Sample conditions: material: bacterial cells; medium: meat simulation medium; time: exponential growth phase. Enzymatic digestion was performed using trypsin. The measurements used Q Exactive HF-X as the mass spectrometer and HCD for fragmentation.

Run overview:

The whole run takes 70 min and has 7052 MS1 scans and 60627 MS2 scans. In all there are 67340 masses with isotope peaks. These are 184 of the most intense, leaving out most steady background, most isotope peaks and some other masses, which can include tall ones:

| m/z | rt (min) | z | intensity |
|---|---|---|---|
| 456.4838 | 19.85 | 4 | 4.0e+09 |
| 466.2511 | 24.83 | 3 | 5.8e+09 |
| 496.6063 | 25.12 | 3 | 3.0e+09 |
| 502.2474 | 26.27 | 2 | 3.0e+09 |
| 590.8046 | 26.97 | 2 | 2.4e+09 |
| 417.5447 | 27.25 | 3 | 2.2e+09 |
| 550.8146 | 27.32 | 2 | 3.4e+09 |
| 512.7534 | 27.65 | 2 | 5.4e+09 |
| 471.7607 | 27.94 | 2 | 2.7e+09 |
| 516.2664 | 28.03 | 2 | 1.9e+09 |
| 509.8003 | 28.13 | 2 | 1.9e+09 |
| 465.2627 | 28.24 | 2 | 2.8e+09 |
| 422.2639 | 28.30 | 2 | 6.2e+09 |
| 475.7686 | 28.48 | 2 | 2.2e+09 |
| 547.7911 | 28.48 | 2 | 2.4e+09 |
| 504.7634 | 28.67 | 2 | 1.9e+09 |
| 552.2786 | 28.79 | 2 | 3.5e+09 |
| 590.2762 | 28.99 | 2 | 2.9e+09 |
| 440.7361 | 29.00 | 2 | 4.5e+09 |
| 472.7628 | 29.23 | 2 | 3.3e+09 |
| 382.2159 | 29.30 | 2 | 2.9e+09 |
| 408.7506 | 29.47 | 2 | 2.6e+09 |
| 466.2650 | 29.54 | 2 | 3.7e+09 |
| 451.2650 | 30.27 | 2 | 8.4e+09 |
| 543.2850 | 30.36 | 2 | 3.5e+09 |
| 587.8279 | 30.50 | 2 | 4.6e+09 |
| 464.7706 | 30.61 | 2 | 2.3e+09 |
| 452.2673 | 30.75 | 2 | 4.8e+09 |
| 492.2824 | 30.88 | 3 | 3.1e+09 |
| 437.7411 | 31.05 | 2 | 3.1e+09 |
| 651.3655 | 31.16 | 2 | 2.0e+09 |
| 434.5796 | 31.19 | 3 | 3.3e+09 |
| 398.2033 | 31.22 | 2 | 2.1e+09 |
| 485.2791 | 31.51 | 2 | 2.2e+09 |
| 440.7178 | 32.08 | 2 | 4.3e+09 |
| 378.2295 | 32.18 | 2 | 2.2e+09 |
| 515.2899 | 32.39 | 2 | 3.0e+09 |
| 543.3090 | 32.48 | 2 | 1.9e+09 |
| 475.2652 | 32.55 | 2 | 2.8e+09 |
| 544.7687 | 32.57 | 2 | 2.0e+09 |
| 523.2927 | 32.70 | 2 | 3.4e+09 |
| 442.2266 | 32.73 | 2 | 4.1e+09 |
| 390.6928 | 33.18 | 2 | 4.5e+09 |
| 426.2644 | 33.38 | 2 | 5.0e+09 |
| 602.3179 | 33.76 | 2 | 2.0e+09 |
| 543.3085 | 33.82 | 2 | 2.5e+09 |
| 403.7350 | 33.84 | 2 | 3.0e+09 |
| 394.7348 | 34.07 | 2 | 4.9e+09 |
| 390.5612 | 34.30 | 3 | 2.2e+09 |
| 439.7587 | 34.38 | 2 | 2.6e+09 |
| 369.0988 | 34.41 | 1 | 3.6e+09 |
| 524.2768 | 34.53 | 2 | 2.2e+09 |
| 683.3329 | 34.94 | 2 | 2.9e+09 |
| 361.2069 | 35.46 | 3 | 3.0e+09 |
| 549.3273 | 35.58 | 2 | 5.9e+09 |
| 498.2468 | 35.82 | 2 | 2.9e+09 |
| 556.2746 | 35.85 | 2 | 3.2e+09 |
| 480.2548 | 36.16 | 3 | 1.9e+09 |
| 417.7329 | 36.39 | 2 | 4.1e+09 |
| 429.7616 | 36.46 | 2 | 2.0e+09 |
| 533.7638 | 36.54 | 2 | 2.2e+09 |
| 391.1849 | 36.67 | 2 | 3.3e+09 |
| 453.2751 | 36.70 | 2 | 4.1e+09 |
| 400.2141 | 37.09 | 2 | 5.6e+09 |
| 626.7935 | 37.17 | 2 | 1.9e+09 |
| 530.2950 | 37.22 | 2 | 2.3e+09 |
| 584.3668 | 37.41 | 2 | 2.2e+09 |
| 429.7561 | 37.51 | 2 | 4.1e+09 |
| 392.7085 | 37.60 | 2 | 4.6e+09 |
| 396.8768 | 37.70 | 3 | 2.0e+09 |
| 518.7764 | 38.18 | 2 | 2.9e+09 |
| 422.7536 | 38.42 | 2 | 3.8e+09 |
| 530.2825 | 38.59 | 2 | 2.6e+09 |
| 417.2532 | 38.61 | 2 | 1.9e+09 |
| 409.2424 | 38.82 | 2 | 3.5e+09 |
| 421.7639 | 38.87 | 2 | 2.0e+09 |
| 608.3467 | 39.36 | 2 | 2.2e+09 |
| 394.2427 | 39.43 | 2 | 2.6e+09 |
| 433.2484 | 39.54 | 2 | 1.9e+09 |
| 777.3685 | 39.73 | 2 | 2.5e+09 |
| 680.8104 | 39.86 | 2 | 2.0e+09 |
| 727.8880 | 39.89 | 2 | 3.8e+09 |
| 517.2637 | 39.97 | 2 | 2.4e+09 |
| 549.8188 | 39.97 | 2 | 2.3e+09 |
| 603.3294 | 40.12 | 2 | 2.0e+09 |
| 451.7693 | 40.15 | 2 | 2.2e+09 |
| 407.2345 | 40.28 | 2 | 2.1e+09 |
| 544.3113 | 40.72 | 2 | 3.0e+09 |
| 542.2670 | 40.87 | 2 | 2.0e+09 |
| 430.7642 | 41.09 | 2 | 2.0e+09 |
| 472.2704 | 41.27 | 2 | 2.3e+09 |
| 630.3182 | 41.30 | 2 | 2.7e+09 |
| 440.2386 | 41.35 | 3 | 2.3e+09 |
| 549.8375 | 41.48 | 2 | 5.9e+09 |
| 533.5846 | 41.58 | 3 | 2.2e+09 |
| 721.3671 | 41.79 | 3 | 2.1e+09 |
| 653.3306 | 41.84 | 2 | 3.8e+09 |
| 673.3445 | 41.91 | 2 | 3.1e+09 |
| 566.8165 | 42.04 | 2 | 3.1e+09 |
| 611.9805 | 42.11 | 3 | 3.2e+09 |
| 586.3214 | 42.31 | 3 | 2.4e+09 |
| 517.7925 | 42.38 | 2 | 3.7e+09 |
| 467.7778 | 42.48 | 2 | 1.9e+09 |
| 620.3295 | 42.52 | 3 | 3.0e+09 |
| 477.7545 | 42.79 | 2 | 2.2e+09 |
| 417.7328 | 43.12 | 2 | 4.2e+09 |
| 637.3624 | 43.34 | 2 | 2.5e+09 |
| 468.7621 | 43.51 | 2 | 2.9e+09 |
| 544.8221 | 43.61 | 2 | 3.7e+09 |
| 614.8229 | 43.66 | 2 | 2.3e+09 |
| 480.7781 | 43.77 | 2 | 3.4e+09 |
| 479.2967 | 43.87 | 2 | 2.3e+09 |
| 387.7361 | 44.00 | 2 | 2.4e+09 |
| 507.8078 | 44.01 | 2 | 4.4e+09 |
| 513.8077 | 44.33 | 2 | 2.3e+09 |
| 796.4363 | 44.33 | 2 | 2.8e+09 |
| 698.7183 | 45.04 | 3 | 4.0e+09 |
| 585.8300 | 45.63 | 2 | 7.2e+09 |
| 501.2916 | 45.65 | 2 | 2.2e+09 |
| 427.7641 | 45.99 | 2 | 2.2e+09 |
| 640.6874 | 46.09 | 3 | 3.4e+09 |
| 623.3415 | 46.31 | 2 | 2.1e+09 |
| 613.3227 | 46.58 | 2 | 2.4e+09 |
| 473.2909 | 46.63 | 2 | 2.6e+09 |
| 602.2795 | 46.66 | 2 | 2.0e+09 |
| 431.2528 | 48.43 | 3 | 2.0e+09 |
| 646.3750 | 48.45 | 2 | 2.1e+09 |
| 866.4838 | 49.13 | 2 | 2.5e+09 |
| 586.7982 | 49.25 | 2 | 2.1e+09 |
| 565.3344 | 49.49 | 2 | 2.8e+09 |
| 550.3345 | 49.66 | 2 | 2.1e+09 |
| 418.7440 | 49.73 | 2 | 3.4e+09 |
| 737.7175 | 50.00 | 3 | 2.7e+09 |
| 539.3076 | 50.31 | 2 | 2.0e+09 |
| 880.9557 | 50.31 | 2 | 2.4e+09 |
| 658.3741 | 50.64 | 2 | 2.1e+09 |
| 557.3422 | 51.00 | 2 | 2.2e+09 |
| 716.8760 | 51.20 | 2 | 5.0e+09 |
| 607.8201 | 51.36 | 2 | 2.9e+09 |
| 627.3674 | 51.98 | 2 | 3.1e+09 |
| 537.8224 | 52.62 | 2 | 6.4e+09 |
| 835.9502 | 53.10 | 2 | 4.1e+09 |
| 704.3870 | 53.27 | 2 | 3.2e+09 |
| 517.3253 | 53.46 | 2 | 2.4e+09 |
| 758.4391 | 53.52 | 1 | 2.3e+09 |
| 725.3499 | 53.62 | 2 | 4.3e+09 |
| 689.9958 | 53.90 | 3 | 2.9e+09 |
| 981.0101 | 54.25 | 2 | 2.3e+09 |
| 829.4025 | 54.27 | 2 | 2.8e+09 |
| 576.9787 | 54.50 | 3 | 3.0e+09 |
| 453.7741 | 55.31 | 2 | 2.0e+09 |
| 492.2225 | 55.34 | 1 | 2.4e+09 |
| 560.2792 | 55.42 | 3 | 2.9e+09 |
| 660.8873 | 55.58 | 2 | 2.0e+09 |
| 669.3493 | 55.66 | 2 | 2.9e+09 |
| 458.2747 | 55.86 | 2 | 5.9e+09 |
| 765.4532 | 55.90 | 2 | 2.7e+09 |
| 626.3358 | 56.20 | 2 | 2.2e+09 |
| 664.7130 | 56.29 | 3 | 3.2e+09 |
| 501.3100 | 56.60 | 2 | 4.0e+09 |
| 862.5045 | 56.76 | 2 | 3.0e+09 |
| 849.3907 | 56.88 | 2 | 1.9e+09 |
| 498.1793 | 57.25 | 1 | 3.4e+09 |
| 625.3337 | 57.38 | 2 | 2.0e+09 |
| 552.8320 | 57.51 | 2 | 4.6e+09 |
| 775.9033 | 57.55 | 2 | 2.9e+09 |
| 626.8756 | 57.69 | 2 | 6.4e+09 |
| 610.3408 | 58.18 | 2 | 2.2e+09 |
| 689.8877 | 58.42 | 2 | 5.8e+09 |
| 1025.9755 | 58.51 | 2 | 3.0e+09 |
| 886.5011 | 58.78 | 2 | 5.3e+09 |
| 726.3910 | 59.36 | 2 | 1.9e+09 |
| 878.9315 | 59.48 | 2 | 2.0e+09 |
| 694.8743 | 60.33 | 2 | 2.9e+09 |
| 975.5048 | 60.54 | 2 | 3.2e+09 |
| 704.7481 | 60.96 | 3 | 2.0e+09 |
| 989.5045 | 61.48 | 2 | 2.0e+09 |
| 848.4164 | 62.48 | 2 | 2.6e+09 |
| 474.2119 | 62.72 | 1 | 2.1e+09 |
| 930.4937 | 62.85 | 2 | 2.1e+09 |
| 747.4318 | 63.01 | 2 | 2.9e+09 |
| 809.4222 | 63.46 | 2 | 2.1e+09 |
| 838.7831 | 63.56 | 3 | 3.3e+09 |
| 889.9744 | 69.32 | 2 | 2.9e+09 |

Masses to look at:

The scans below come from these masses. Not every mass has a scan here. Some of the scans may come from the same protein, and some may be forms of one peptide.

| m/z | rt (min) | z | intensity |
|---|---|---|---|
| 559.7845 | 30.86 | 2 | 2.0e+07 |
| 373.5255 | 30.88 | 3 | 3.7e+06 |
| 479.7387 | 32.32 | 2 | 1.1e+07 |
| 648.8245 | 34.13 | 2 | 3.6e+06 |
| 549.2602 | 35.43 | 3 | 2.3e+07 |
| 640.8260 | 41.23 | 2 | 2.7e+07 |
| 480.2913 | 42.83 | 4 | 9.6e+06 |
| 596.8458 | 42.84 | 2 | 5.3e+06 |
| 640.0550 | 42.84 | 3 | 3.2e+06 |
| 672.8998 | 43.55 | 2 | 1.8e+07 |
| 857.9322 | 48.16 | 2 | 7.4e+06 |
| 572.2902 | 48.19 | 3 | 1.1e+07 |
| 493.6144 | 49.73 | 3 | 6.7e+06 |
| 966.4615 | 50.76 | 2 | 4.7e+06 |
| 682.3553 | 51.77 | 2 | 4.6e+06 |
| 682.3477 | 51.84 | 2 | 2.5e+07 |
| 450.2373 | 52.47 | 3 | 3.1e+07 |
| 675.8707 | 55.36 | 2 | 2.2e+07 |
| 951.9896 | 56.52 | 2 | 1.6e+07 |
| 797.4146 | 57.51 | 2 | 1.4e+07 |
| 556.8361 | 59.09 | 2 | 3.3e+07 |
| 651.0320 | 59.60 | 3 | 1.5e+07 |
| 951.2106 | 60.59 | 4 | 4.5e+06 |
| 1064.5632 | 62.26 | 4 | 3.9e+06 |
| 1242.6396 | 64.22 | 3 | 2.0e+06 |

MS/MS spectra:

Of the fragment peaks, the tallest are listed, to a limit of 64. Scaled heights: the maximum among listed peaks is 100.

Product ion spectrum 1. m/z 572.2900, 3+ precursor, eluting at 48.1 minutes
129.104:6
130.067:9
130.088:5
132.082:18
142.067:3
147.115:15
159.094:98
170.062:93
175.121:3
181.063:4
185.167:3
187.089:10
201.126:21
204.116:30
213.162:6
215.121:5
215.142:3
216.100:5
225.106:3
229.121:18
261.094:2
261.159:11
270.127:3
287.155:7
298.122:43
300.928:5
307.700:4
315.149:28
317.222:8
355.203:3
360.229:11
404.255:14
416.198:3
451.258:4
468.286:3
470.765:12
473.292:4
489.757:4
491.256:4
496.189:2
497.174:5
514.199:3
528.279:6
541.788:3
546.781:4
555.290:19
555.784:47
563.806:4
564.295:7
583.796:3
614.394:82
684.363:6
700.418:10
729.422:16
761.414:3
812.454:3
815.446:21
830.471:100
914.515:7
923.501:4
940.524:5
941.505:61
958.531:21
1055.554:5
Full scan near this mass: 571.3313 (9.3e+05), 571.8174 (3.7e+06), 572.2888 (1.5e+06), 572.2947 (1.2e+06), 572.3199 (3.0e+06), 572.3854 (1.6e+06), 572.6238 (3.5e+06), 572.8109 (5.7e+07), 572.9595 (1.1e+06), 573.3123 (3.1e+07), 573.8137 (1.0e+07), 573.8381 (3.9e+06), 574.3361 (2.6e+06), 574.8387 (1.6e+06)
ID: NTAIMEPMMDHVVVK
Conf.: weak
Source protein: ATP-grasp domain-containing protein (KII88_00955, A0AB35FX43), if the peptide is right
What each peak is: {"y(1)": 147.115, "y(9)": 1055.554, "y(9) 2+": 528.279, "b(2)": 216.100, "y(1)-NH3": 130.088, "y(10)-H2O 2+": 583.796}

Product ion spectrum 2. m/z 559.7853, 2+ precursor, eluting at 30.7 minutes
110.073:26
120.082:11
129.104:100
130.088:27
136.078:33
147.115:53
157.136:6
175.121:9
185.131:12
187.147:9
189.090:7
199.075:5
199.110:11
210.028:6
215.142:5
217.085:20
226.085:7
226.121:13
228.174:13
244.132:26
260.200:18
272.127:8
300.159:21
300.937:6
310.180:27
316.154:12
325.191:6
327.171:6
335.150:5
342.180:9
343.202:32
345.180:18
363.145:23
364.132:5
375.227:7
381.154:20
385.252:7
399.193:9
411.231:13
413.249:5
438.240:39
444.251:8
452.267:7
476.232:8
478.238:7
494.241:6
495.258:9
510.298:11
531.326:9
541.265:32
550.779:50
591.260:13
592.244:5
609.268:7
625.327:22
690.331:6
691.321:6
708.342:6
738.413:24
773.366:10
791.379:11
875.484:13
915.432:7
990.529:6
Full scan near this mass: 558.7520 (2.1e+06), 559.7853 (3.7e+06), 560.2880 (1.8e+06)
ID: ENHIDVTYK
Conf.: very strong
Source protein: ATP-grasp domain-containing protein (KII88_00955, A0AB35FX43)
What each peak is: {"y(1)": 147.115, "y(2)": 310.180, "y(3)": 411.231, "y(4)": 510.298, "y(5)": 625.327, "y(6)": 738.413, "y(7)": 875.484, "y(7) 2+": 438.240, "y(8) 2+": 495.258, "b(3)": 381.154, "b(4)": 494.241, "b(5)": 609.268, "b(6)": 708.342, "y(1)-H2O": 129.104, "y(1)-NH3": 130.088, "b(2)-H2O": 226.085, "b(3)-H2O": 363.145, "b(3)-NH3": 364.132, "b(4)-H2O": 476.232, "b(5)-H2O": 591.260, "b(5)-NH3": 592.244, "b(6)-H2O": 690.331, "b(6)-NH3": 691.321, "b(7)-H2O": 791.379, "precursor-H2O 2+": 550.779, "internal DVT": 316.154, "imm H": 110.073, "imm Y": 136.078}

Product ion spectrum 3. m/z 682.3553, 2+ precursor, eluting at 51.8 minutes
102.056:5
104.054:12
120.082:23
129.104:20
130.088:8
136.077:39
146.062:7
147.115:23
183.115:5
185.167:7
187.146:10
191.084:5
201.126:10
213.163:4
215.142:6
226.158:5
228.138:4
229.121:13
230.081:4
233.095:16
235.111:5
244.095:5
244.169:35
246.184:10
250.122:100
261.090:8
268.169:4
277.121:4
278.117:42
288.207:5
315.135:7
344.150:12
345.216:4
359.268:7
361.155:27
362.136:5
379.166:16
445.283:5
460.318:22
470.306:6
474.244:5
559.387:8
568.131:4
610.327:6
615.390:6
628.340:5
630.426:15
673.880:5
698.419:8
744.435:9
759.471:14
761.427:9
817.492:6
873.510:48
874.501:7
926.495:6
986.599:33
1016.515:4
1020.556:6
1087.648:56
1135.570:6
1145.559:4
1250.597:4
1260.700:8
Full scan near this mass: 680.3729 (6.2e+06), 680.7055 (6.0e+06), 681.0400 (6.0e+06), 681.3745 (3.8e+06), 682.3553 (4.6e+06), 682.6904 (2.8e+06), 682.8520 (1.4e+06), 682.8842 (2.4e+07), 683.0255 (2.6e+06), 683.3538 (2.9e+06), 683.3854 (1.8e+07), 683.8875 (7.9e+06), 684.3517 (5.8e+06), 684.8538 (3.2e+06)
ID: LDDFEEAVNLAK
Conf.: moderate
Other contenders: LDDFEDAINLAK (very weak)
Source protein: ATP-grasp domain-containing protein (KII88_00955, A0AB35FX43), if the peptide is right
What each peak is (top candidate): {"y(1)": 147.115, "y(4)": 445.283, "y(6)": 615.390, "y(7)": 744.435, "y(9)": 1020.556, "y(10)": 1135.570, "y(11)": 1250.597, "b(2)": 229.121, "b(3)": 344.150, "y(1)-H2O": 129.104, "y(1)-NH3": 130.088, "a(2)": 201.126, "imm E": 102.056, "imm F": 120.082}
Probable co-eluting peptide: NYTLNEAVTLVK [z=2] - y(2) 246.184, b(2) 278.117, y(3) 359.268, b(3) 379.166, y(4) 460.318, y(5) 559.387, y(6) 630.426, y(7) 759.471, y(8) 873.510, y(9) 986.599, y(10) 1087.648

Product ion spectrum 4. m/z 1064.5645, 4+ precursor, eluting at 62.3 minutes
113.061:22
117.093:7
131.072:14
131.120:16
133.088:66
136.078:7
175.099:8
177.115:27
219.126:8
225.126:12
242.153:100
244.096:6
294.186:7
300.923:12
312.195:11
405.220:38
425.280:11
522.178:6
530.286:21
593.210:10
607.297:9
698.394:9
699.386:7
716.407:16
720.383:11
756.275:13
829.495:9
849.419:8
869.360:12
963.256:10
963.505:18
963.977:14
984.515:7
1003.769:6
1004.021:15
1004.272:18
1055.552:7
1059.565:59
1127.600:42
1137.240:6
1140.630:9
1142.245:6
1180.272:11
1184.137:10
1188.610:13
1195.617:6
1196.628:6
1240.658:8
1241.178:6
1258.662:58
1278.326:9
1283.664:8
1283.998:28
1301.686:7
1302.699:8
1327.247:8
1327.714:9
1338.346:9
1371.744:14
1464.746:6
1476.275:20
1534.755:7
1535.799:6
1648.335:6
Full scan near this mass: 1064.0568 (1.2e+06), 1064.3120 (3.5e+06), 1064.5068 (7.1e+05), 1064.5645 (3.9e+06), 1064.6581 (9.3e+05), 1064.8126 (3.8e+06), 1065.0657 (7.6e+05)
ID: LQYPTIIMNNNPSDATLLPHLADKQYLEPLEISDVMR at M+2
Conf.: moderate
Source protein: ATP-grasp domain-containing protein (KII88_00955, A0AB35FX43), if the peptide is right
What each peak is: {"y(5)": 607.297, "y(6)": 720.383, "y(7)": 849.419, "y(9)": 1059.565, "y(9) 2+": 530.286, "y(11)": 1301.686, "y(12)": 1464.746, "y(19) 2+": 1127.600, "y(20) 2+": 1184.137, "y(21) 2+": 1240.658, "y(26) 2+": 1476.275, "y(26) 3+": 984.515, "y(30) 3+": 1142.245, "y(35) 4+": 1003.769, "b(2)": 242.153, "b(3)": 405.220, "b(6)": 716.407, "b(7)": 829.495, "b(10)": 1188.610, "b(34) 3+": 1283.664, "b(2)-NH3": 225.126, "b(6)-H2O": 698.394, "b(6)-NH3": 699.386, "b(23)-NH3 2+": 1258.662, "internal PTI-H2O": 294.186, "internal PTI": 312.195, "internal PTII": 425.280, "imm Y": 136.078, "y(35) 4+ isotope": 1004.021, "y(35) 4+ 2nd isotope": 1004.272, "b(34) 3+ isotope": 1283.998, "y(11) isotope": 1302.699}

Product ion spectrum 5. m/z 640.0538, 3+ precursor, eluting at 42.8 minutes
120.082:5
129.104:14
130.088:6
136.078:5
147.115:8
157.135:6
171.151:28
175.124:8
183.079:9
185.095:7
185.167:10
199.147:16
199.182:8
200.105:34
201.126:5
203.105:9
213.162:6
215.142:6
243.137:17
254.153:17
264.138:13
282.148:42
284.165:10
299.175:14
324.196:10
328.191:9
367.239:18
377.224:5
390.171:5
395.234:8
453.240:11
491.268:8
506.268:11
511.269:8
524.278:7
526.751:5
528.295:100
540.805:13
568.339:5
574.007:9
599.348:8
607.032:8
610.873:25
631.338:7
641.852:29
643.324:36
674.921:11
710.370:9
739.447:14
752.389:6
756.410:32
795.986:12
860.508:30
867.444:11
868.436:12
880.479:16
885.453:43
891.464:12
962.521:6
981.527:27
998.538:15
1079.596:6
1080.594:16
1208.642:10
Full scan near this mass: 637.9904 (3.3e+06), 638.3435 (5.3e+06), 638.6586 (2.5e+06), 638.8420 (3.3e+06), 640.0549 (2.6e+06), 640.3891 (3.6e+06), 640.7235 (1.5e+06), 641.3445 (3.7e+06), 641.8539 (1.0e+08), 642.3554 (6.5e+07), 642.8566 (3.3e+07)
ID: VVELEKPQAIVIPGNRR
Conf.: strong
Source protein: ATP-grasp domain-containing protein (KII88_00955, A0AB35FX43)
What each peak is: {"y(1)": 175.124, "y(5)": 599.348, "y(11) 2+": 610.873, "y(12) 2+": 674.921, "y(13) 2+": 739.447, "y(14) 2+": 795.986, "y(15) 2+": 860.508, "y(15) 3+": 574.007, "y(16) 3+": 607.032, "b(2)": 199.147, "b(3)": 328.191, "y(4)-NH3 2+": 243.137, "a(2)": 171.151}

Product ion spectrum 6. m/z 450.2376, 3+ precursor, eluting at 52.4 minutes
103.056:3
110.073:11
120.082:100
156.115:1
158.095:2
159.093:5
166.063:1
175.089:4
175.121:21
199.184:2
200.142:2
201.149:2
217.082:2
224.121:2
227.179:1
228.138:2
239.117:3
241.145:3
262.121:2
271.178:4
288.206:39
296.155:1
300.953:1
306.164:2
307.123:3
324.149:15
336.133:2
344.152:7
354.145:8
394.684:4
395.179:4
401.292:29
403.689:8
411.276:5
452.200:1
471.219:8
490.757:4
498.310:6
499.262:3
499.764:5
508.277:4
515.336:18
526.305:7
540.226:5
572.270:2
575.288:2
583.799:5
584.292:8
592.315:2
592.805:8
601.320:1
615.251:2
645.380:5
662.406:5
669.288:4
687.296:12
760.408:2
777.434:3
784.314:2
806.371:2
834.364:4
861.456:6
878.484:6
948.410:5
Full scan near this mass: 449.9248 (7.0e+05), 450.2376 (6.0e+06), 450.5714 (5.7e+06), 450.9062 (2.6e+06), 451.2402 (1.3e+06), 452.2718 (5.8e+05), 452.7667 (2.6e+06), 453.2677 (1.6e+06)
ID: FWHTDFNIIR
Conf.: very strong
Source protein: ATP-grasp domain-containing protein (KII88_00955, A0AB35FX43)
What each peak is: {"y(1)": 175.121, "y(2)": 288.206, "y(3)": 401.292, "y(3) 2+": 201.149, "y(4)": 515.336, "y(5)": 662.406, "y(6)": 777.434, "y(7)": 878.484, "y(8) 2+": 508.277, "y(9) 2+": 601.320, "b(3)": 471.219, "b(4)": 572.270, "b(5)": 687.296, "b(5) 2+": 344.152, "b(6)": 834.364, "b(7)": 948.410, "y(1)-NH3": 158.095, "y(2)-NH3": 271.178, "y(4)-NH3": 498.310, "y(5)-NH3": 645.380, "y(6)-NH3": 760.408, "y(7)-NH3": 861.456, "y(8)-NH3 2+": 499.764, "y(9)-H2O 2+": 592.315, "y(9)-NH3 2+": 592.805, "b(5)-H2O": 669.288, "a(2)": 306.164, "a(6)": 806.371, "internal II-CO": 199.184, "internal NI-CO": 200.142, "internal II": 227.179, "internal NI": 228.138, "internal HT": 239.117, "internal FN": 262.121, "internal WH-CO": 296.155, "internal WH": 324.149, "internal HTD-H2O": 336.133, "internal HTD": 354.145, "internal WHTD": 540.226, "imm H": 110.073, "imm F": 120.082, "imm W": 159.093}

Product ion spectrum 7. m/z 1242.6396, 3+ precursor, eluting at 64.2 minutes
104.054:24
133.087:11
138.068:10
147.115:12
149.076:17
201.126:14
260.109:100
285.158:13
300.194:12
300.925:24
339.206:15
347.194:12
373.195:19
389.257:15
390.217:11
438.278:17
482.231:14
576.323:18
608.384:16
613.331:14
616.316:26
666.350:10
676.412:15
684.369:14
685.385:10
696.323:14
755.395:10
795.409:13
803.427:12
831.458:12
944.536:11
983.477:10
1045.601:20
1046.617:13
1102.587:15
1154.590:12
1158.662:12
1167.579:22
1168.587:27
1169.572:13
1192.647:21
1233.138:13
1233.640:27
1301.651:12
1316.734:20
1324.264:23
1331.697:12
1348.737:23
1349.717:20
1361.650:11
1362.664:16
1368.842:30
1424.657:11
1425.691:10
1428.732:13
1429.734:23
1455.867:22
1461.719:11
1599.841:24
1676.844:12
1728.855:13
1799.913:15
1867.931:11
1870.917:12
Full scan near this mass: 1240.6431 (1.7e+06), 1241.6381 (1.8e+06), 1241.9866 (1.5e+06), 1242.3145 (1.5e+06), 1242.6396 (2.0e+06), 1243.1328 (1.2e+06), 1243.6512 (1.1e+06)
ID: MQIGASEDMDPIGIHTADSLSVSPILTIQDQLISK at M+2
Conf.: weak
Source protein: ATP-grasp domain-containing protein (KII88_00955, A0AB35FX43), if the peptide is right
What each peak is: {"y(1)": 147.115, "y(7)": 831.458, "y(8)": 944.536, "y(9)": 1045.601, "y(10)": 1158.662, "y(12)": 1368.842, "y(13)": 1455.867, "b(2)": 260.109, "b(3)": 373.195, "y(6)-H2O": 685.385, "y(12)-NH3 2+": 676.412, "b(23)-H2O 2+": 1169.572, "internal LSV": 300.194, "imm M": 104.054}

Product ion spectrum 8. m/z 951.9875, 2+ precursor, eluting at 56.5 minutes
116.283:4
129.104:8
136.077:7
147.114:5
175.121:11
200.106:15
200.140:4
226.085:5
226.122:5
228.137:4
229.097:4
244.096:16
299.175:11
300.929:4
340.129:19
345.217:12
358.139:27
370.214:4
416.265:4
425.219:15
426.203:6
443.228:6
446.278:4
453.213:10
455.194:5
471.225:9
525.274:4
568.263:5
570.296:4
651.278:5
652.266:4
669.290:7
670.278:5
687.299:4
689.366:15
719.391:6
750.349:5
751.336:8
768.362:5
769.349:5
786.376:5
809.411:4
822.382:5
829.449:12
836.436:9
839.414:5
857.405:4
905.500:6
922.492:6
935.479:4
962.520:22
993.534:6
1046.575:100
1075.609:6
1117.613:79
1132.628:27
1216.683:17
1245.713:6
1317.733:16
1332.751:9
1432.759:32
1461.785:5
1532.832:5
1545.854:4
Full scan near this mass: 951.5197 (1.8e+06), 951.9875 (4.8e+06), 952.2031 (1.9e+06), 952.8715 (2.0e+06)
ID: ENNIDTVAPLFGGEASLR
Conf.: strong
Source protein: ATP-grasp domain-containing protein (KII88_00955, A0AB35FX43)
What each peak is: {"y(1)": 175.121, "y(4)": 446.278, "y(7)": 689.366, "y(8)": 836.436, "y(10)": 1046.575, "y(11)": 1117.613, "y(12)": 1216.683, "y(13)": 1317.733, "y(14)": 1432.759, "y(15)": 1545.854, "b(2)": 244.096, "b(3)": 358.139, "b(4)": 471.225, "b(6)": 687.299, "b(7)": 786.376, "b(8)": 857.405, "b(2)-H2O": 226.085, "b(3)-H2O": 340.129, "b(4)-H2O": 453.213, "b(6)-H2O": 669.290, "b(6)-NH3": 670.278, "b(7)-H2O": 768.362, "b(7)-NH3": 769.349, "a(4)": 443.228, "internal NI-CO": 200.140, "internal NI": 228.137, "internal NN": 229.097}
Probable co-eluting peptide: AQVAAESLGLGSVTMAGALR [z=2] - b(2) 200.106, b(3) 299.175, b(4) 370.214, y(4) 416.265, b(6) 570.296, y(7) 719.391, y(9) 905.500, y(10) 962.520, y(11) 1075.609, y(12) 1132.628, y(13) 1245.713, y(14) 1332.751, y(15) 1461.785, y(16) 1532.832

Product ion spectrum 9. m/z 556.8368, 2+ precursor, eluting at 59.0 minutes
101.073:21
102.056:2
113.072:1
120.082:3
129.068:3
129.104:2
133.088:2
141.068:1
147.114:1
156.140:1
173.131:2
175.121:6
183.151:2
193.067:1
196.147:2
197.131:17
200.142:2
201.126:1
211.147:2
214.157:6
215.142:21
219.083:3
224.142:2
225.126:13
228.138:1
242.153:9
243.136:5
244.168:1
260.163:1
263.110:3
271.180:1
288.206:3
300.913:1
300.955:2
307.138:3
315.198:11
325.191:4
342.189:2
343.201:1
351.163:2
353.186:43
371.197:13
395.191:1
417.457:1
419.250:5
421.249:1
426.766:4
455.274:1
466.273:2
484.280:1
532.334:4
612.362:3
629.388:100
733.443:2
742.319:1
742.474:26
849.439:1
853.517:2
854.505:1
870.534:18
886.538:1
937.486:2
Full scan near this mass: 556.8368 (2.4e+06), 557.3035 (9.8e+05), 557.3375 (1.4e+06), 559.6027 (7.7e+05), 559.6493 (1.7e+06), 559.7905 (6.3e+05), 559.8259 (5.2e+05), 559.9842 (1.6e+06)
ID: ELQLPLMIR
Conf.: very strong
Source protein: ATP-grasp domain-containing protein (KII88_00955, A0AB35FX43)
What each peak is: {"y(1)": 175.121, "y(2)": 288.206, "y(3)": 419.250, "y(4)": 532.334, "y(5)": 629.388, "y(5) 2+": 315.198, "y(6)": 742.474, "y(7)": 870.534, "b(2)": 243.136, "b(3)": 371.197, "b(4)": 484.280, "y(2)-NH3": 271.180, "y(5)-NH3": 612.362, "b(2)-H2O": 225.126, "b(3)-H2O": 353.186, "b(4)-H2O": 466.273, "a(1)": 102.056, "a(2)": 215.142, "a(3)": 343.201, "internal LP-CO": 183.151, "internal LP": 211.147, "internal LQ-CO": 214.157, "internal LQ": 242.153, "internal PLM": 342.189, "internal LPLM": 455.274, "imm Q": 101.073}

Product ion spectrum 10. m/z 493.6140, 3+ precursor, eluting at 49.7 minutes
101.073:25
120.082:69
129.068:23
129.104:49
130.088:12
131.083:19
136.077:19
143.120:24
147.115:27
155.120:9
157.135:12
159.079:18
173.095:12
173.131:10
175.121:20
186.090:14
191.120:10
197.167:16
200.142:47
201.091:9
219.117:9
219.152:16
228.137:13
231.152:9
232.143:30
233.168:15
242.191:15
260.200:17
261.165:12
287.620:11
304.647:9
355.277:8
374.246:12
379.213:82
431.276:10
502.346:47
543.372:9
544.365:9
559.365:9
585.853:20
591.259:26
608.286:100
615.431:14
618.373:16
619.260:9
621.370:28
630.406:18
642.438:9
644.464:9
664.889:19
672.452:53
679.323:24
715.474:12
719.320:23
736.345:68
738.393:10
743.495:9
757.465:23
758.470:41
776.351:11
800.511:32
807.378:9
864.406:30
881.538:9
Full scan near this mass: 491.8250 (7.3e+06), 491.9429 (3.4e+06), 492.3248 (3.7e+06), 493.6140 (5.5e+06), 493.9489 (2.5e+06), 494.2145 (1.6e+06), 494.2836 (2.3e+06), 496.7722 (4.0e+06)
ID: KILFIGAGANDFGR
Conf.: very strong
Source protein: ATP-grasp domain-containing protein (KII88_00955, A0AB35FX43)
What each peak is: {"y(1)": 175.121, "y(2)": 232.143, "y(3)": 379.213, "y(5)": 608.286, "y(5) 2+": 304.647, "y(6)": 679.323, "y(7)": 736.345, "y(8)": 807.378, "y(9)": 864.406, "b(2)": 242.191, "b(3)": 355.277, "b(4)": 502.346, "b(5)": 615.431, "b(6)": 672.452, "b(7)": 743.495, "b(8)": 800.511, "y(5)-NH3": 591.259, "y(7)-NH3": 719.320, "internal GA-CO": 101.073, "internal GA": 129.068, "internal AN": 186.090, "internal LF-CO": 233.168, "internal LF": 261.165, "internal ILF": 374.246, "imm F": 120.082}

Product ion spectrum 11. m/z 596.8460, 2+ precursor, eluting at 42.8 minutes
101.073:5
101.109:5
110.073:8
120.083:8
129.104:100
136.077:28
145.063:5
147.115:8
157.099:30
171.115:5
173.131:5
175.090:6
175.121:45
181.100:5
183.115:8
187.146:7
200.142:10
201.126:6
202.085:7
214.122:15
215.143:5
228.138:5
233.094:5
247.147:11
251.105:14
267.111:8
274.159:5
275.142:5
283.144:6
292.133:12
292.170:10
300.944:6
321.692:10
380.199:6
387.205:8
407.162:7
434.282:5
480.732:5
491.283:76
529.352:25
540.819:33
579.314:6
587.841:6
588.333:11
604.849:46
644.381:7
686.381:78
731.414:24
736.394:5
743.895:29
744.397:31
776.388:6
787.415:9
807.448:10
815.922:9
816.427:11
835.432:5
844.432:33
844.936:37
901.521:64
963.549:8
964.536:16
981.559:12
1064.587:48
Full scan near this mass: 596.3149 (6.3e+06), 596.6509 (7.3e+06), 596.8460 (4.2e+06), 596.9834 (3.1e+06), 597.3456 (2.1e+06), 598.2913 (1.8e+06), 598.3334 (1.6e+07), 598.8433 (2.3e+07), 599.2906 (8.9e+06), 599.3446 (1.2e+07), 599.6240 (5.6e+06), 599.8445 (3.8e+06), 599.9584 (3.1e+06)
ID: KYGLSDGLLAR
Conf.: very strong
Source protein: ATP-grasp domain-containing protein (KII88_00955, A0AB35FX43)
What each peak is: {"y(1)": 175.121, "y(5)": 529.352, "y(6)": 644.381, "y(7)": 731.414, "y(9)": 901.521, "y(10)": 1064.587, "b(2)": 292.170, "b(2)-H2O": 274.159, "b(2)-NH3": 275.142, "a(1)": 101.109, "precursor-H2O 2+": 587.841, "precursor-NH3 2+": 588.333, "imm Y": 136.077}

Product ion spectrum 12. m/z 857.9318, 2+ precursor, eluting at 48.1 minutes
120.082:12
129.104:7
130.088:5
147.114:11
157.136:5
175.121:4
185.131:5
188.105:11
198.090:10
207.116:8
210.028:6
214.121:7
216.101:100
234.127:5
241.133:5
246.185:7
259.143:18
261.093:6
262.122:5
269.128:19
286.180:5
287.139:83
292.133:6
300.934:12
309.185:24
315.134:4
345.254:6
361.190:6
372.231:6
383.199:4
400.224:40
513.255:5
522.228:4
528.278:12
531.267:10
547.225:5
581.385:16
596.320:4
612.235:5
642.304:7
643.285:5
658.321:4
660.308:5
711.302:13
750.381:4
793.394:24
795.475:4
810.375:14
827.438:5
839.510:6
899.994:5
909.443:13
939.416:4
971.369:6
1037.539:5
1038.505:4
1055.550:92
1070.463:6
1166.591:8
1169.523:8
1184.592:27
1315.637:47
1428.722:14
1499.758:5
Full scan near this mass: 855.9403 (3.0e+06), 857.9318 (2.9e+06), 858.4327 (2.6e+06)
ID: NTAIMEPMMDHVVVK
Conf.: very strong
Source protein: ATP-grasp domain-containing protein (KII88_00955, A0AB35FX43)
What each peak is: {"y(1)": 147.114, "y(2)": 246.185, "y(3)": 345.254, "y(5)": 581.385, "y(9)": 1055.550, "y(9) 2+": 528.278, "y(10)": 1184.592, "y(11)": 1315.637, "y(11) 2+": 658.321, "y(12)": 1428.722, "y(13)": 1499.758, "y(13) 2+": 750.381, "b(2)": 216.101, "b(3)": 287.139, "b(4)": 400.224, "b(5)": 531.267, "b(6)": 660.308, "y(1)-H2O": 129.104, "y(1)-NH3": 130.088, "y(9)-H2O": 1037.539, "y(10)-H2O": 1166.591, "b(2)-H2O": 198.090, "b(3)-H2O": 269.128, "b(4)-NH3": 383.199, "b(5)-H2O": 513.255, "b(6)-H2O": 642.304, "b(6)-NH3": 643.285, "a(2)": 188.105, "a(3)": 259.143, "a(4)": 372.231, "internal AI-CO": 157.136, "internal AI": 185.131, "internal ME": 261.093, "internal TAI": 286.180, "internal PMMDH": 612.235, "internal PMMDHV": 711.302}

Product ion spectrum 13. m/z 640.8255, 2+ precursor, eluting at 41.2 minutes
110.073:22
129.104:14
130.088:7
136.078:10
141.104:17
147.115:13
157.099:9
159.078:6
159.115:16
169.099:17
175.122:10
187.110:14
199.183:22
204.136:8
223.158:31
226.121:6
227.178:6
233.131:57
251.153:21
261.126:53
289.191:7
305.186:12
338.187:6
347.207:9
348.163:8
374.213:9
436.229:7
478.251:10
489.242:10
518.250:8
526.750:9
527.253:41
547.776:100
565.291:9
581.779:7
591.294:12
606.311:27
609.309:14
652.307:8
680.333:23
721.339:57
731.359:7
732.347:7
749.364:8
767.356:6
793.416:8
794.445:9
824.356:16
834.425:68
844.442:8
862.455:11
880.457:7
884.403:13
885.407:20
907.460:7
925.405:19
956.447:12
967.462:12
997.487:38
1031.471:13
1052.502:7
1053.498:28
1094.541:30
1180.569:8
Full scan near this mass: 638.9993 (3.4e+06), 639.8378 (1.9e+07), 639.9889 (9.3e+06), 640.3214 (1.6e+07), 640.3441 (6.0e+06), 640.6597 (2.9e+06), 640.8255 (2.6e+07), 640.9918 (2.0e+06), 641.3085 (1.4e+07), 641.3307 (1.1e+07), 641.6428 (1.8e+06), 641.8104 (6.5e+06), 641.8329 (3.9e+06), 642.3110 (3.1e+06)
ID: VSPYIDQMATR
Conf.: very strong
Source protein: ATP-grasp domain-containing protein (KII88_00955, A0AB35FX43)
What each peak is: {"y(1)": 175.122, "y(3)": 347.207, "y(4)": 478.251, "y(5)": 606.311, "y(6)": 721.339, "y(7)": 834.425, "y(8)": 997.487, "y(9)": 1094.541, "y(9) 2+": 547.776, "y(10) 2+": 591.294, "b(2)": 187.110, "b(2)-H2O": 169.099, "a(2)": 159.115, "internal PYI": 374.213, "internal PYID": 489.242, "imm Y": 136.078}
Probable co-eluting peptide: EQGIHTTLITGDSEMTGK [z=3] - y(1) 147.115, y(2) 204.136, y(3) 305.186, y(4) 436.229, y(6) 652.307, y(8) 824.356, y(9) 925.405

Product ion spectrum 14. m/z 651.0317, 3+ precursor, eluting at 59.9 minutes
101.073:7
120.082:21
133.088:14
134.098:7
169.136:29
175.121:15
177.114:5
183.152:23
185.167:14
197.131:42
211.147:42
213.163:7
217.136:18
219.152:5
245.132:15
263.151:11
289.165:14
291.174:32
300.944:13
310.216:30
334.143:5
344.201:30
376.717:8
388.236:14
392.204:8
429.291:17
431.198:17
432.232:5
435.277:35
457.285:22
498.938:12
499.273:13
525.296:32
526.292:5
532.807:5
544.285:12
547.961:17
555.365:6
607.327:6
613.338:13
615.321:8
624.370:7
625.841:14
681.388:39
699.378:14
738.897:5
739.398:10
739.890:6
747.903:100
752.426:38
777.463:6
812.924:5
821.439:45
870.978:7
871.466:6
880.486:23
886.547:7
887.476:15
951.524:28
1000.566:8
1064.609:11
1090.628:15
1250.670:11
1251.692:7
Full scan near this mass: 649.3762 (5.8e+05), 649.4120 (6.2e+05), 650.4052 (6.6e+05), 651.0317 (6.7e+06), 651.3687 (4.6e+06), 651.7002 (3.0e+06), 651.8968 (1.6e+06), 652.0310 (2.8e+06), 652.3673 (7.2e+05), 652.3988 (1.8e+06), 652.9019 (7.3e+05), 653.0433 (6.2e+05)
ID: LPVFPFGELAQAGVHVNR
Conf.: very strong
Source protein: ATP-grasp domain-containing protein (KII88_00955, A0AB35FX43)
What each peak is: {"y(1)": 175.121, "y(2)": 289.165, "y(3)": 388.236, "y(4)": 525.296, "y(4) 2+": 263.151, "y(5)": 624.370, "y(6)": 681.388, "y(7)": 752.426, "y(7) 2+": 376.717, "y(8)": 880.486, "y(9)": 951.524, "y(10)": 1064.609, "y(10) 2+": 532.807, "y(12)": 1250.670, "y(12) 2+": 625.841, "y(13) 2+": 699.378, "y(14) 2+": 747.903, "y(15) 2+": 821.439, "y(15) 3+": 547.961, "y(16) 2+": 870.978, "y(17) 3+": 613.338, "b(2)": 211.147, "b(3)": 310.216, "b(4)": 457.285, "b(8)": 887.476, "b(9)": 1000.566, "y(8)-NH3 2+": 432.232, "y(14)-H2O 2+": 738.897, "y(15)-NH3 2+": 812.924, "a(2)": 183.152, "a(4)": 429.291, "internal PV-CO": 169.136, "internal PV": 197.131, "internal FP-CO": 217.136, "internal FP": 245.132, "internal FGE": 334.143, "internal PVF": 344.201, "internal FPF": 392.204, "internal PFGE": 431.198, "internal PFGEL": 544.285, "internal PFGELA": 615.321, "imm Q": 101.073, "imm F": 120.082}

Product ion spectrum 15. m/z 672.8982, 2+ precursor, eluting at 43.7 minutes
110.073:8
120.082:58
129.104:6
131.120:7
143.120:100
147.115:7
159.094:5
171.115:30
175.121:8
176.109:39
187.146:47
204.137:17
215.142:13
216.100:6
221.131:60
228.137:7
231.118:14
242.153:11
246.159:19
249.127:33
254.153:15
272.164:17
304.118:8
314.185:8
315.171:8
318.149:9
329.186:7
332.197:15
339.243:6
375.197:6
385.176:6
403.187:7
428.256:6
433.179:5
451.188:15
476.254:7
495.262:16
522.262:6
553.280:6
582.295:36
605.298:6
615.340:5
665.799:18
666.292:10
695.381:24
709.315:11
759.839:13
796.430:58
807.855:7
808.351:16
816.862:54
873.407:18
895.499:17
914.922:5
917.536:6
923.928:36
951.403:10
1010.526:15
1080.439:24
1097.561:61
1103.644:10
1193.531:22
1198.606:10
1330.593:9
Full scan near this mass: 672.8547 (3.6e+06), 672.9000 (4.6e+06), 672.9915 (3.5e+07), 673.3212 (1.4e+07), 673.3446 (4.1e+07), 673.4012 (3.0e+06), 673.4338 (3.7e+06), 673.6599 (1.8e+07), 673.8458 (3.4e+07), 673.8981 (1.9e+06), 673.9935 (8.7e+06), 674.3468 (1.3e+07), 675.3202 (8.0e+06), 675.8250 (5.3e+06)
ID: LQSVTQEVIISK
Conf.: strong
Source protein: ATP-grasp domain-containing protein (KII88_00955, A0AB35FX43)
What each peak is: {"y(1)": 147.115, "y(8)": 917.536, "y(10)": 1103.644, "b(2)": 242.153, "b(3)": 329.186, "b(4)": 428.256, "y(1)-H2O": 129.104}
Probable co-eluting peptide: FTSDVTLSYQGK [z=2] - y(2) 204.137, b(2) 249.127, y(3) 332.197, b(4) 451.188, y(4) 495.262, y(5) 582.295, y(6) 695.381, y(7) 796.430, y(8) 895.499, y(9) 1010.526, y(10) 1097.561, y(11) 1198.606

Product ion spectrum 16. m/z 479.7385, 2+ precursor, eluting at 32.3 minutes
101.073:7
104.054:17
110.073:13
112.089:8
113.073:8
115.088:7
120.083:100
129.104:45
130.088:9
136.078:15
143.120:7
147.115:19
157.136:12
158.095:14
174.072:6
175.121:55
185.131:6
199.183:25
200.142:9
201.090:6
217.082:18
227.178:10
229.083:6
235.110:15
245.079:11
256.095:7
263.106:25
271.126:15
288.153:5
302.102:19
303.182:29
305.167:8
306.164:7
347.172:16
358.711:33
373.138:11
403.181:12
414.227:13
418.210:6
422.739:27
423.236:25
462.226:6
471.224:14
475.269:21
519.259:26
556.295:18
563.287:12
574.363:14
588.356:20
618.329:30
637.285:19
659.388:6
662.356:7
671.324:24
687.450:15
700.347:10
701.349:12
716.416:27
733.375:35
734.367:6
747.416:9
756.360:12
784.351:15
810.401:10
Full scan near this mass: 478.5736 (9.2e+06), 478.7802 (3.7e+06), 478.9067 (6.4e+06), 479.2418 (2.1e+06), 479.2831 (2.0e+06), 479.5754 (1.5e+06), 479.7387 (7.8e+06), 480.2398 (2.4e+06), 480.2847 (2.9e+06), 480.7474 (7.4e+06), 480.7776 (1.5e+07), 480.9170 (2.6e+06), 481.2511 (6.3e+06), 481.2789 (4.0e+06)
ID: MRDYAFR
Conf.: very strong
Source protein: ATP-grasp domain-containing protein (KII88_00955, A0AB35FX43)
What each peak is: {"y(1)": 175.121, "y(4)": 556.295, "y(5)": 671.324, "b(2)": 288.153, "b(3)": 403.181, "b(5)": 637.285, "b(6)": 784.351, "y(1)-NH3": 158.095, "y(2)-NH3": 305.167, "y(6)-NH3": 810.401, "b(2)-NH3": 271.126, "a(6)": 756.360, "precursor-NH3 2+": 471.224, "imm M": 104.054, "imm R-NH3": 112.089, "imm F": 120.083, "imm Y": 136.078}

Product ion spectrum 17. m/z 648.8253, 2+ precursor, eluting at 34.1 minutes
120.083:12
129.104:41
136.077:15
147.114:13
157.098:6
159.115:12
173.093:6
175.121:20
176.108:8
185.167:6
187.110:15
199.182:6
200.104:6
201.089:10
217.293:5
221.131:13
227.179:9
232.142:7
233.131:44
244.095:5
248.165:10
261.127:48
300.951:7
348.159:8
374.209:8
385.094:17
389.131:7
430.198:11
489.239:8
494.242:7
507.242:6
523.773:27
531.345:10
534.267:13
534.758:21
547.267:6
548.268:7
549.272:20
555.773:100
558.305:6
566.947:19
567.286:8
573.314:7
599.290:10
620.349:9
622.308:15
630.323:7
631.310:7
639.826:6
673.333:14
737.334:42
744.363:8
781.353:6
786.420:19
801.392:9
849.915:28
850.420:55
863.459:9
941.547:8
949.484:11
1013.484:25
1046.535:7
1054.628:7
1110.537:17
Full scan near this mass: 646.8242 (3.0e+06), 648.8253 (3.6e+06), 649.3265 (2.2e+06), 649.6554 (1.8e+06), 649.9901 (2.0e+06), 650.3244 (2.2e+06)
Compared with scan 13, the neutral mass is about 16.00 Da heavier. Recurring here: scan 13's b(2) and y(1). Moved by the same mass: that scan's y(4) to 494.242, y(5) to 622.308, y(6) to 737.334, y(7) to 850.420, y(8) to 1013.484.
ID: VSPYIDQM(ox)ATR
Conf.: very strong
Source protein: ATP-grasp domain-containing protein (KII88_00955, A0AB35FX43)
What each peak is: {"y(1)": 175.121, "y(4)": 494.242, "y(5)": 622.308, "y(6)": 737.334, "y(7)": 850.420, "y(8)": 1013.484, "y(8) 2+": 507.242, "y(9)": 1110.537, "y(9) 2+": 555.773, "y(10) 2+": 599.290, "b(2)": 187.110, "y(5)-CH4SO": 558.305, "y(6)-CH4SO": 673.333, "y(7)-CH4SO": 786.420, "y(8)-CH4SO": 949.484, "y(9)-CH4SO": 1046.535, "y(9)-CH4SO 2+": 523.773, "y(10)-CH4SO 2+": 567.286, "a(2)": 159.115, "precursor-H2O 2+": 639.826, "internal SPY": 348.159, "internal PYI": 374.209, "internal PYID": 489.239, "imm Y": 136.077}

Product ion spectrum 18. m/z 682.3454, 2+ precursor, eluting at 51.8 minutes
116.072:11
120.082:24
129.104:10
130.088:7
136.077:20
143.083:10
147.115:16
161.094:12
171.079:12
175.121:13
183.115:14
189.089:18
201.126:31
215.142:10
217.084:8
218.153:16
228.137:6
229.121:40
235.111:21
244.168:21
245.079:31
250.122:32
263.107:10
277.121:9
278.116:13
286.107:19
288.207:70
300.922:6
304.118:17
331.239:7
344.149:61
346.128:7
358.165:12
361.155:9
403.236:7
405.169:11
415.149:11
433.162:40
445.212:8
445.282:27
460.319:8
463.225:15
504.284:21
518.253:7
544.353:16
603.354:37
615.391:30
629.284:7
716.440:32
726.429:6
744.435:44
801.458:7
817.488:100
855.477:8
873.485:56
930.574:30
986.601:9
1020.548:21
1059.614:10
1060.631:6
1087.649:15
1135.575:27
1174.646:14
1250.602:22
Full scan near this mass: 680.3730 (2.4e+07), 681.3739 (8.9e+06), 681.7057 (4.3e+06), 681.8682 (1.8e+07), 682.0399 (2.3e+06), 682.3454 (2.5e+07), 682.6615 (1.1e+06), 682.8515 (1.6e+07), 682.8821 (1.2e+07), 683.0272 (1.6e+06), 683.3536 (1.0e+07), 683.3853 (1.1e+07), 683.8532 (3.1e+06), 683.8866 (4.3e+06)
ID: LDDFEEAVNLAK
Conf.: strong
Source protein: ATP-grasp domain-containing protein (KII88_00955, A0AB35FX43)
What each peak is: {"y(1)": 147.115, "y(2)": 218.153, "y(3)": 331.239, "y(4)": 445.282, "y(5)": 544.353, "y(6)": 615.391, "y(7)": 744.435, "y(8)": 873.485, "y(9)": 1020.548, "y(10)": 1135.575, "y(11)": 1250.602, "b(2)": 229.121, "b(3)": 344.149, "y(1)-H2O": 129.104, "y(1)-NH3": 130.088, "y(7)-H2O": 726.429, "a(2)": 201.126, "imm F": 120.082}
Probable co-eluting peptide: STDEITLVTDIR [z=2] - y(1) 175.121, b(2) 189.089, y(2) 288.207, b(3) 304.118, y(3) 403.236, b(4) 433.162, y(4) 504.284, y(5) 603.354, y(6) 716.440, y(7) 817.488, y(8) 930.574, y(9) 1059.614, y(10) 1174.646

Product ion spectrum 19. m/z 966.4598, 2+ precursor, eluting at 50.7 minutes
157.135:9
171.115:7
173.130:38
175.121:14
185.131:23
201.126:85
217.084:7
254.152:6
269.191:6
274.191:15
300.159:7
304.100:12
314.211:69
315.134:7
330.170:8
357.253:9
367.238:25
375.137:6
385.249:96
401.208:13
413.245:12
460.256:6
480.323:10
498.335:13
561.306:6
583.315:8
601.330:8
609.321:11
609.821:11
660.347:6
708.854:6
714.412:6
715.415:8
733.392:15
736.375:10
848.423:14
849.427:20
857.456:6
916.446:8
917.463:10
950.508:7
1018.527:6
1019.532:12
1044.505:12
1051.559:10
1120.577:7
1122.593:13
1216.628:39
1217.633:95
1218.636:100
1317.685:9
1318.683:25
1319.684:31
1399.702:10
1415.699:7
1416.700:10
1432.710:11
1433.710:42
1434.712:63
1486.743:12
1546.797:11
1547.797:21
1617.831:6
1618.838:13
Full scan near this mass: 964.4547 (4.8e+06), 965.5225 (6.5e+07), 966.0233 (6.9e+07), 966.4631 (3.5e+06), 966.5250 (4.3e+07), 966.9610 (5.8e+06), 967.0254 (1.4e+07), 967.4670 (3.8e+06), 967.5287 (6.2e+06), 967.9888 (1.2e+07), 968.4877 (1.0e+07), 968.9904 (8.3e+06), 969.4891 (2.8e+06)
ID: MGDAASGGYATTITMSELR
Conf.: strong
Source protein: ATP-grasp domain-containing protein (KII88_00955, A0AB35FX43)
What each peak is: {"y(1)": 175.121, "y(6)": 736.375, "y(8)": 950.508, "y(9)": 1051.559, "y(10)": 1122.593, "y(13)": 1399.702, "y(14)": 1486.743, "b(3)": 304.100, "b(4)": 375.137}

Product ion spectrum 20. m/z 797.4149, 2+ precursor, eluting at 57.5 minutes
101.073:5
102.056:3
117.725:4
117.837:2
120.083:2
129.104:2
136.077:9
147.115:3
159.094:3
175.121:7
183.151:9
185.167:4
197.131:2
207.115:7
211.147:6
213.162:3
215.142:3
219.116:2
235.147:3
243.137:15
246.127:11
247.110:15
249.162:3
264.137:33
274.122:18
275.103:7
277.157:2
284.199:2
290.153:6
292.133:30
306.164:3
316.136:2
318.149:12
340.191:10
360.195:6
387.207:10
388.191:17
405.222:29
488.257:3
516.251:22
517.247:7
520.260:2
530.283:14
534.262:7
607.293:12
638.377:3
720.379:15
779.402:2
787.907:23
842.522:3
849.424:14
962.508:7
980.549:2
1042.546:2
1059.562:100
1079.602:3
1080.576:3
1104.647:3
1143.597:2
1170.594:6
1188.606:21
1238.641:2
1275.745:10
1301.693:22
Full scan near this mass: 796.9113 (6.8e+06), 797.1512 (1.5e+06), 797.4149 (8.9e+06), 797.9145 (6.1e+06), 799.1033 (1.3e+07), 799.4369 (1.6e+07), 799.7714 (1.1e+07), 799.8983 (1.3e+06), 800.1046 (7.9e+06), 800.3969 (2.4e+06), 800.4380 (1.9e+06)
ID: QYLEPLEISDVMR at M+1
Conf.: very strong
Source protein: ATP-grasp domain-containing protein (KII88_00955, A0AB35FX43)
What each peak is: {"y(1)": 175.121, "y(2)": 306.164, "y(4)": 520.260, "y(5)": 607.293, "y(6)": 720.379, "y(7)": 849.424, "y(8)": 962.508, "y(9)": 1059.562, "y(9) 2+": 530.283, "y(10)": 1188.606, "y(11)": 1301.693, "b(2)": 292.133, "b(3)": 405.222, "b(4)": 534.262, "y(10)-H2O": 1170.594, "b(2)-H2O": 274.122, "b(2)-NH3": 275.103, "b(3)-H2O": 387.207, "b(3)-NH3": 388.191, "b(4)-H2O": 516.251, "a(1)": 101.073, "a(2)": 264.137, "precursor-H2O 2+": 787.907, "internal PL-CO": 183.151, "internal PL": 211.147, "internal LE-CO": 215.142, "internal LE": 243.137, "internal YL-CO": 249.162, "internal YL": 277.157, "internal LEP": 340.191, "imm E": 102.056, "imm Y": 136.077}

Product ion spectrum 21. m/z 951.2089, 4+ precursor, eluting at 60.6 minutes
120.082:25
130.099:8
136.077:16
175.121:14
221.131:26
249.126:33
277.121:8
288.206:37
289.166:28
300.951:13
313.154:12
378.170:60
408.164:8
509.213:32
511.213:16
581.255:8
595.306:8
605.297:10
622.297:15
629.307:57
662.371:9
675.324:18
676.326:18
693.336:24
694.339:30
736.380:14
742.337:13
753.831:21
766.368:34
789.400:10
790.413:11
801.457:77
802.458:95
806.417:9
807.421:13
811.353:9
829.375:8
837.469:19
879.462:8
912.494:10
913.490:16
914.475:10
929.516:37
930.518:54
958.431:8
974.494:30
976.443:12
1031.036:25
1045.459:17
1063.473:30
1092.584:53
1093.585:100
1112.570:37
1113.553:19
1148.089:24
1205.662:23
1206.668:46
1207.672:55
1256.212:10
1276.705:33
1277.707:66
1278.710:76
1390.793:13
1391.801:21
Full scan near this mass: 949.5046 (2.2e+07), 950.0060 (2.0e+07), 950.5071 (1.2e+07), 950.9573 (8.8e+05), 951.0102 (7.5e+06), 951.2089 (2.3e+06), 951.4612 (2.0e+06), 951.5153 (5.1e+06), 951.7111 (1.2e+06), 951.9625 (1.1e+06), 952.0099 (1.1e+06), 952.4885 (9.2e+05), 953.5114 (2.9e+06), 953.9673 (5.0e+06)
ID: SAHFNNASFSPTNMAYINDDELIQQLIHPQDNR at M+1
Conf.: moderate
Other contenders: SAHFNNASFSPTN(deam)MAYINDDELIQQLIHPQDNR (very weak)
Source protein: ATP-grasp domain-containing protein (KII88_00955, A0AB35FX43)
What each peak is (top candidate): {"y(1)": 175.121, "y(2)": 289.166, "y(5)": 629.307, "y(6)": 766.368, "y(7)": 879.462, "y(16) 2+": 974.494, "y(17) 2+": 1031.036, "y(18) 2+": 1112.570, "y(19) 2+": 1148.089, "b(7)": 742.337, "b(8)": 829.375, "b(9)": 976.443, "b(10)": 1063.473, "b(14) 2+": 753.831, "b(8)-H2O": 811.353, "b(9)-H2O": 958.431, "b(10)-H2O": 1045.459, "internal PTN": 313.154, "imm F": 120.082, "imm Y": 136.077}

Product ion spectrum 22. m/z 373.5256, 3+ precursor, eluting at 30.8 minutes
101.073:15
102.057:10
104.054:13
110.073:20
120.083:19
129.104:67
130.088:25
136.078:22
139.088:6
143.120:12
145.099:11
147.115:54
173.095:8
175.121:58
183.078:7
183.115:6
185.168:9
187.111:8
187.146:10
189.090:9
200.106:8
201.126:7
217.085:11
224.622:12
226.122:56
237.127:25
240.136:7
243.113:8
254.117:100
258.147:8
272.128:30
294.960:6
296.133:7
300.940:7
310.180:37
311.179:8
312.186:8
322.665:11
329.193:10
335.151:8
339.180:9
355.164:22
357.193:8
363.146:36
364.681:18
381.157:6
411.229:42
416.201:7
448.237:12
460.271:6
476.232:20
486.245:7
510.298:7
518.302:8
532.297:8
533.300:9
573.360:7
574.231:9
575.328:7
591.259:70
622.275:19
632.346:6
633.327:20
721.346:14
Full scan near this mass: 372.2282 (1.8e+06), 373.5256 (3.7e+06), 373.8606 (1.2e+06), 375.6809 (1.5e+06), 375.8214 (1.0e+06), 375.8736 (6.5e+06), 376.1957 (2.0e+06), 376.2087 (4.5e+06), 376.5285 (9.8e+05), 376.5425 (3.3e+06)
Same neutral mass as scan 2, at another charge and at about the same time. Shared peaks include that scan's b(3), y(1), y(2), y(3) and y(4).
ID: ENHIDVTYK
Conf.: very strong
Source protein: ATP-grasp domain-containing protein (KII88_00955, A0AB35FX43)
What each peak is: {"y(1)": 147.115, "y(2)": 310.180, "y(3)": 411.229, "y(4)": 510.298, "b(3)": 381.157, "y(1)-H2O": 129.104, "y(1)-NH3": 130.088, "b(3)-H2O": 363.146, "b(4)-H2O": 476.232, "b(5)-H2O": 591.259, "b(5)-H2O 2+": 296.133, "a(1)": 102.057, "imm H": 110.073, "imm Y": 136.078}

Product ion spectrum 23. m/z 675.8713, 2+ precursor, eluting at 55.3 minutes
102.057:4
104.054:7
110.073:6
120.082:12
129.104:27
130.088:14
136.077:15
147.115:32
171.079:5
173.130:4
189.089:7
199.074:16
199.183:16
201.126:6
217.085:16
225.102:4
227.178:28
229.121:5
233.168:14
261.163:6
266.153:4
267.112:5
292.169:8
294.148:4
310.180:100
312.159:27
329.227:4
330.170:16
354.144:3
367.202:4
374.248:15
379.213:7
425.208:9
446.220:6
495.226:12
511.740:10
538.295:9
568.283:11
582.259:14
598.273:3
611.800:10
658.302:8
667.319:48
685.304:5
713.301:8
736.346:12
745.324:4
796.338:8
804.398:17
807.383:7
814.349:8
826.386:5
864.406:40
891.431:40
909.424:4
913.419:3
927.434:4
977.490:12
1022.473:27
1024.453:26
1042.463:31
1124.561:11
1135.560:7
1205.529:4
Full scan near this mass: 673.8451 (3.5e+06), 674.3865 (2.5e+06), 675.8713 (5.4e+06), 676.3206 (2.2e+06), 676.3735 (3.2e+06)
Relative to scan 10, the neutral mass is about 128.09 Da lighter. The peaks in common include scan 10's y(3), y(7), y(8) and y(9). Shifted by that mass: that scan's b(3) to 227.178 (b(2) here), b(4) to 374.248 (b(3) here).
ID: ILFIGAGANDFGR
Conf.: very strong
Source protein: ATP-grasp domain-containing protein (KII88_00955, A0AB35FX43)
What each peak is: {"y(3)": 379.213, "y(7)": 736.346, "y(8)": 807.383, "y(9)": 864.406, "y(10)": 977.490, "y(11)": 1124.561, "b(2)": 227.178, "b(3)": 374.248, "a(2)": 199.183, "imm F": 120.082}

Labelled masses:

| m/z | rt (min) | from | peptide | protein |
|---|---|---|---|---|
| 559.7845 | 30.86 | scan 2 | ENHIDVTYK | ATP-grasp domain-containing protein (A0AB35FX43) |
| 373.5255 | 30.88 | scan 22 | ENHIDVTYK | ATP-grasp domain-containing protein (A0AB35FX43) |
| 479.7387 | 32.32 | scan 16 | MRDYAFR | ATP-grasp domain-containing protein (A0AB35FX43) |
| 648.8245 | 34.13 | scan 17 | VSPYIDQM(ox)ATR | ATP-grasp domain-containing protein (A0AB35FX43) |
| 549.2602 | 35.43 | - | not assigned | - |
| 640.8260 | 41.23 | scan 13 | VSPYIDQMATR | ATP-grasp domain-containing protein (A0AB35FX43) |
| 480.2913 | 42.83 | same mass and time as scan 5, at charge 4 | VVELEKPQAIVIPGNRR | ATP-grasp domain-containing protein (A0AB35FX43) |
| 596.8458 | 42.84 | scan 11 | KYGLSDGLLAR | ATP-grasp domain-containing protein (A0AB35FX43) |
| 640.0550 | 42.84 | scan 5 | VVELEKPQAIVIPGNRR | ATP-grasp domain-containing protein (A0AB35FX43) |
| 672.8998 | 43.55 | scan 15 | LQSVTQEVIISK | ATP-grasp domain-containing protein (A0AB35FX43) |
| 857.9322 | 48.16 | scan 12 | NTAIMEPMMDHVVVK | ATP-grasp domain-containing protein (A0AB35FX43) |
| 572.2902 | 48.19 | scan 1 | NTAIMEPMMDHVVVK (uncertain) | ATP-grasp domain-containing protein (A0AB35FX43), if the peptide is right |
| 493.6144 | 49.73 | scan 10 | KILFIGAGANDFGR | ATP-grasp domain-containing protein (A0AB35FX43) |
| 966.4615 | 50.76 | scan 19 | MGDAASGGYATTITMSELR | ATP-grasp domain-containing protein (A0AB35FX43) |
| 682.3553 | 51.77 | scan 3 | LDDFEEAVNLAK (uncertain) | ATP-grasp domain-containing protein (A0AB35FX43), if the peptide is right |
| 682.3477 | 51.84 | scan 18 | LDDFEEAVNLAK | ATP-grasp domain-containing protein (A0AB35FX43) |
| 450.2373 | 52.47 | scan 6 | FWHTDFNIIR | ATP-grasp domain-containing protein (A0AB35FX43) |
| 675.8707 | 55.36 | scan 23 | ILFIGAGANDFGR | ATP-grasp domain-containing protein (A0AB35FX43) |
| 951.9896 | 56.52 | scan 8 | ENNIDTVAPLFGGEASLR | ATP-grasp domain-containing protein (A0AB35FX43) |
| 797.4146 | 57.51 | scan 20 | QYLEPLEISDVMR at M+1 | ATP-grasp domain-containing protein (A0AB35FX43) |
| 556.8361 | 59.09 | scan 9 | ELQLPLMIR | ATP-grasp domain-containing protein (A0AB35FX43) |
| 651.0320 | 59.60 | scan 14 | LPVFPFGELAQAGVHVNR | ATP-grasp domain-containing protein (A0AB35FX43) |
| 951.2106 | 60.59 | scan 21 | SAHFNNASFSPTNMAYINDDELIQQLIHPQDNR at M+1 (uncertain) | ATP-grasp domain-containing protein (A0AB35FX43) |
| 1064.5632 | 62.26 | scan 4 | LQYPTIIMNNNPSDATLLPHLADKQYLEPLEISDVMR at M+2 (uncertain) | ATP-grasp domain-containing protein (A0AB35FX43), if the peptide is right |
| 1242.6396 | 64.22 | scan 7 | MQIGASEDMDPIGIHTADSLSVSPILTIQDQLISK at M+2 (uncertain) | ATP-grasp domain-containing protein (A0AB35FX43), if the peptide is right |

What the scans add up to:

- Scans 2, 5, 6, 8, 9, 10, 11, 12, 13, 14, 15, 16, 17, 18, 19, 20, 21, 22 and 23: 17 peptides of ATP-grasp domain-containing protein (KII88_00955, A0AB35FX43). These scans cover residues 12-25, 82-99, 164-172, 188-211, 267-273, 302-312, 346-378, 407-439, 495-515, 520-528, 572-590 and 616-645 of its 837 residues. Scans 1, 3, 4 and 7 may belong here too.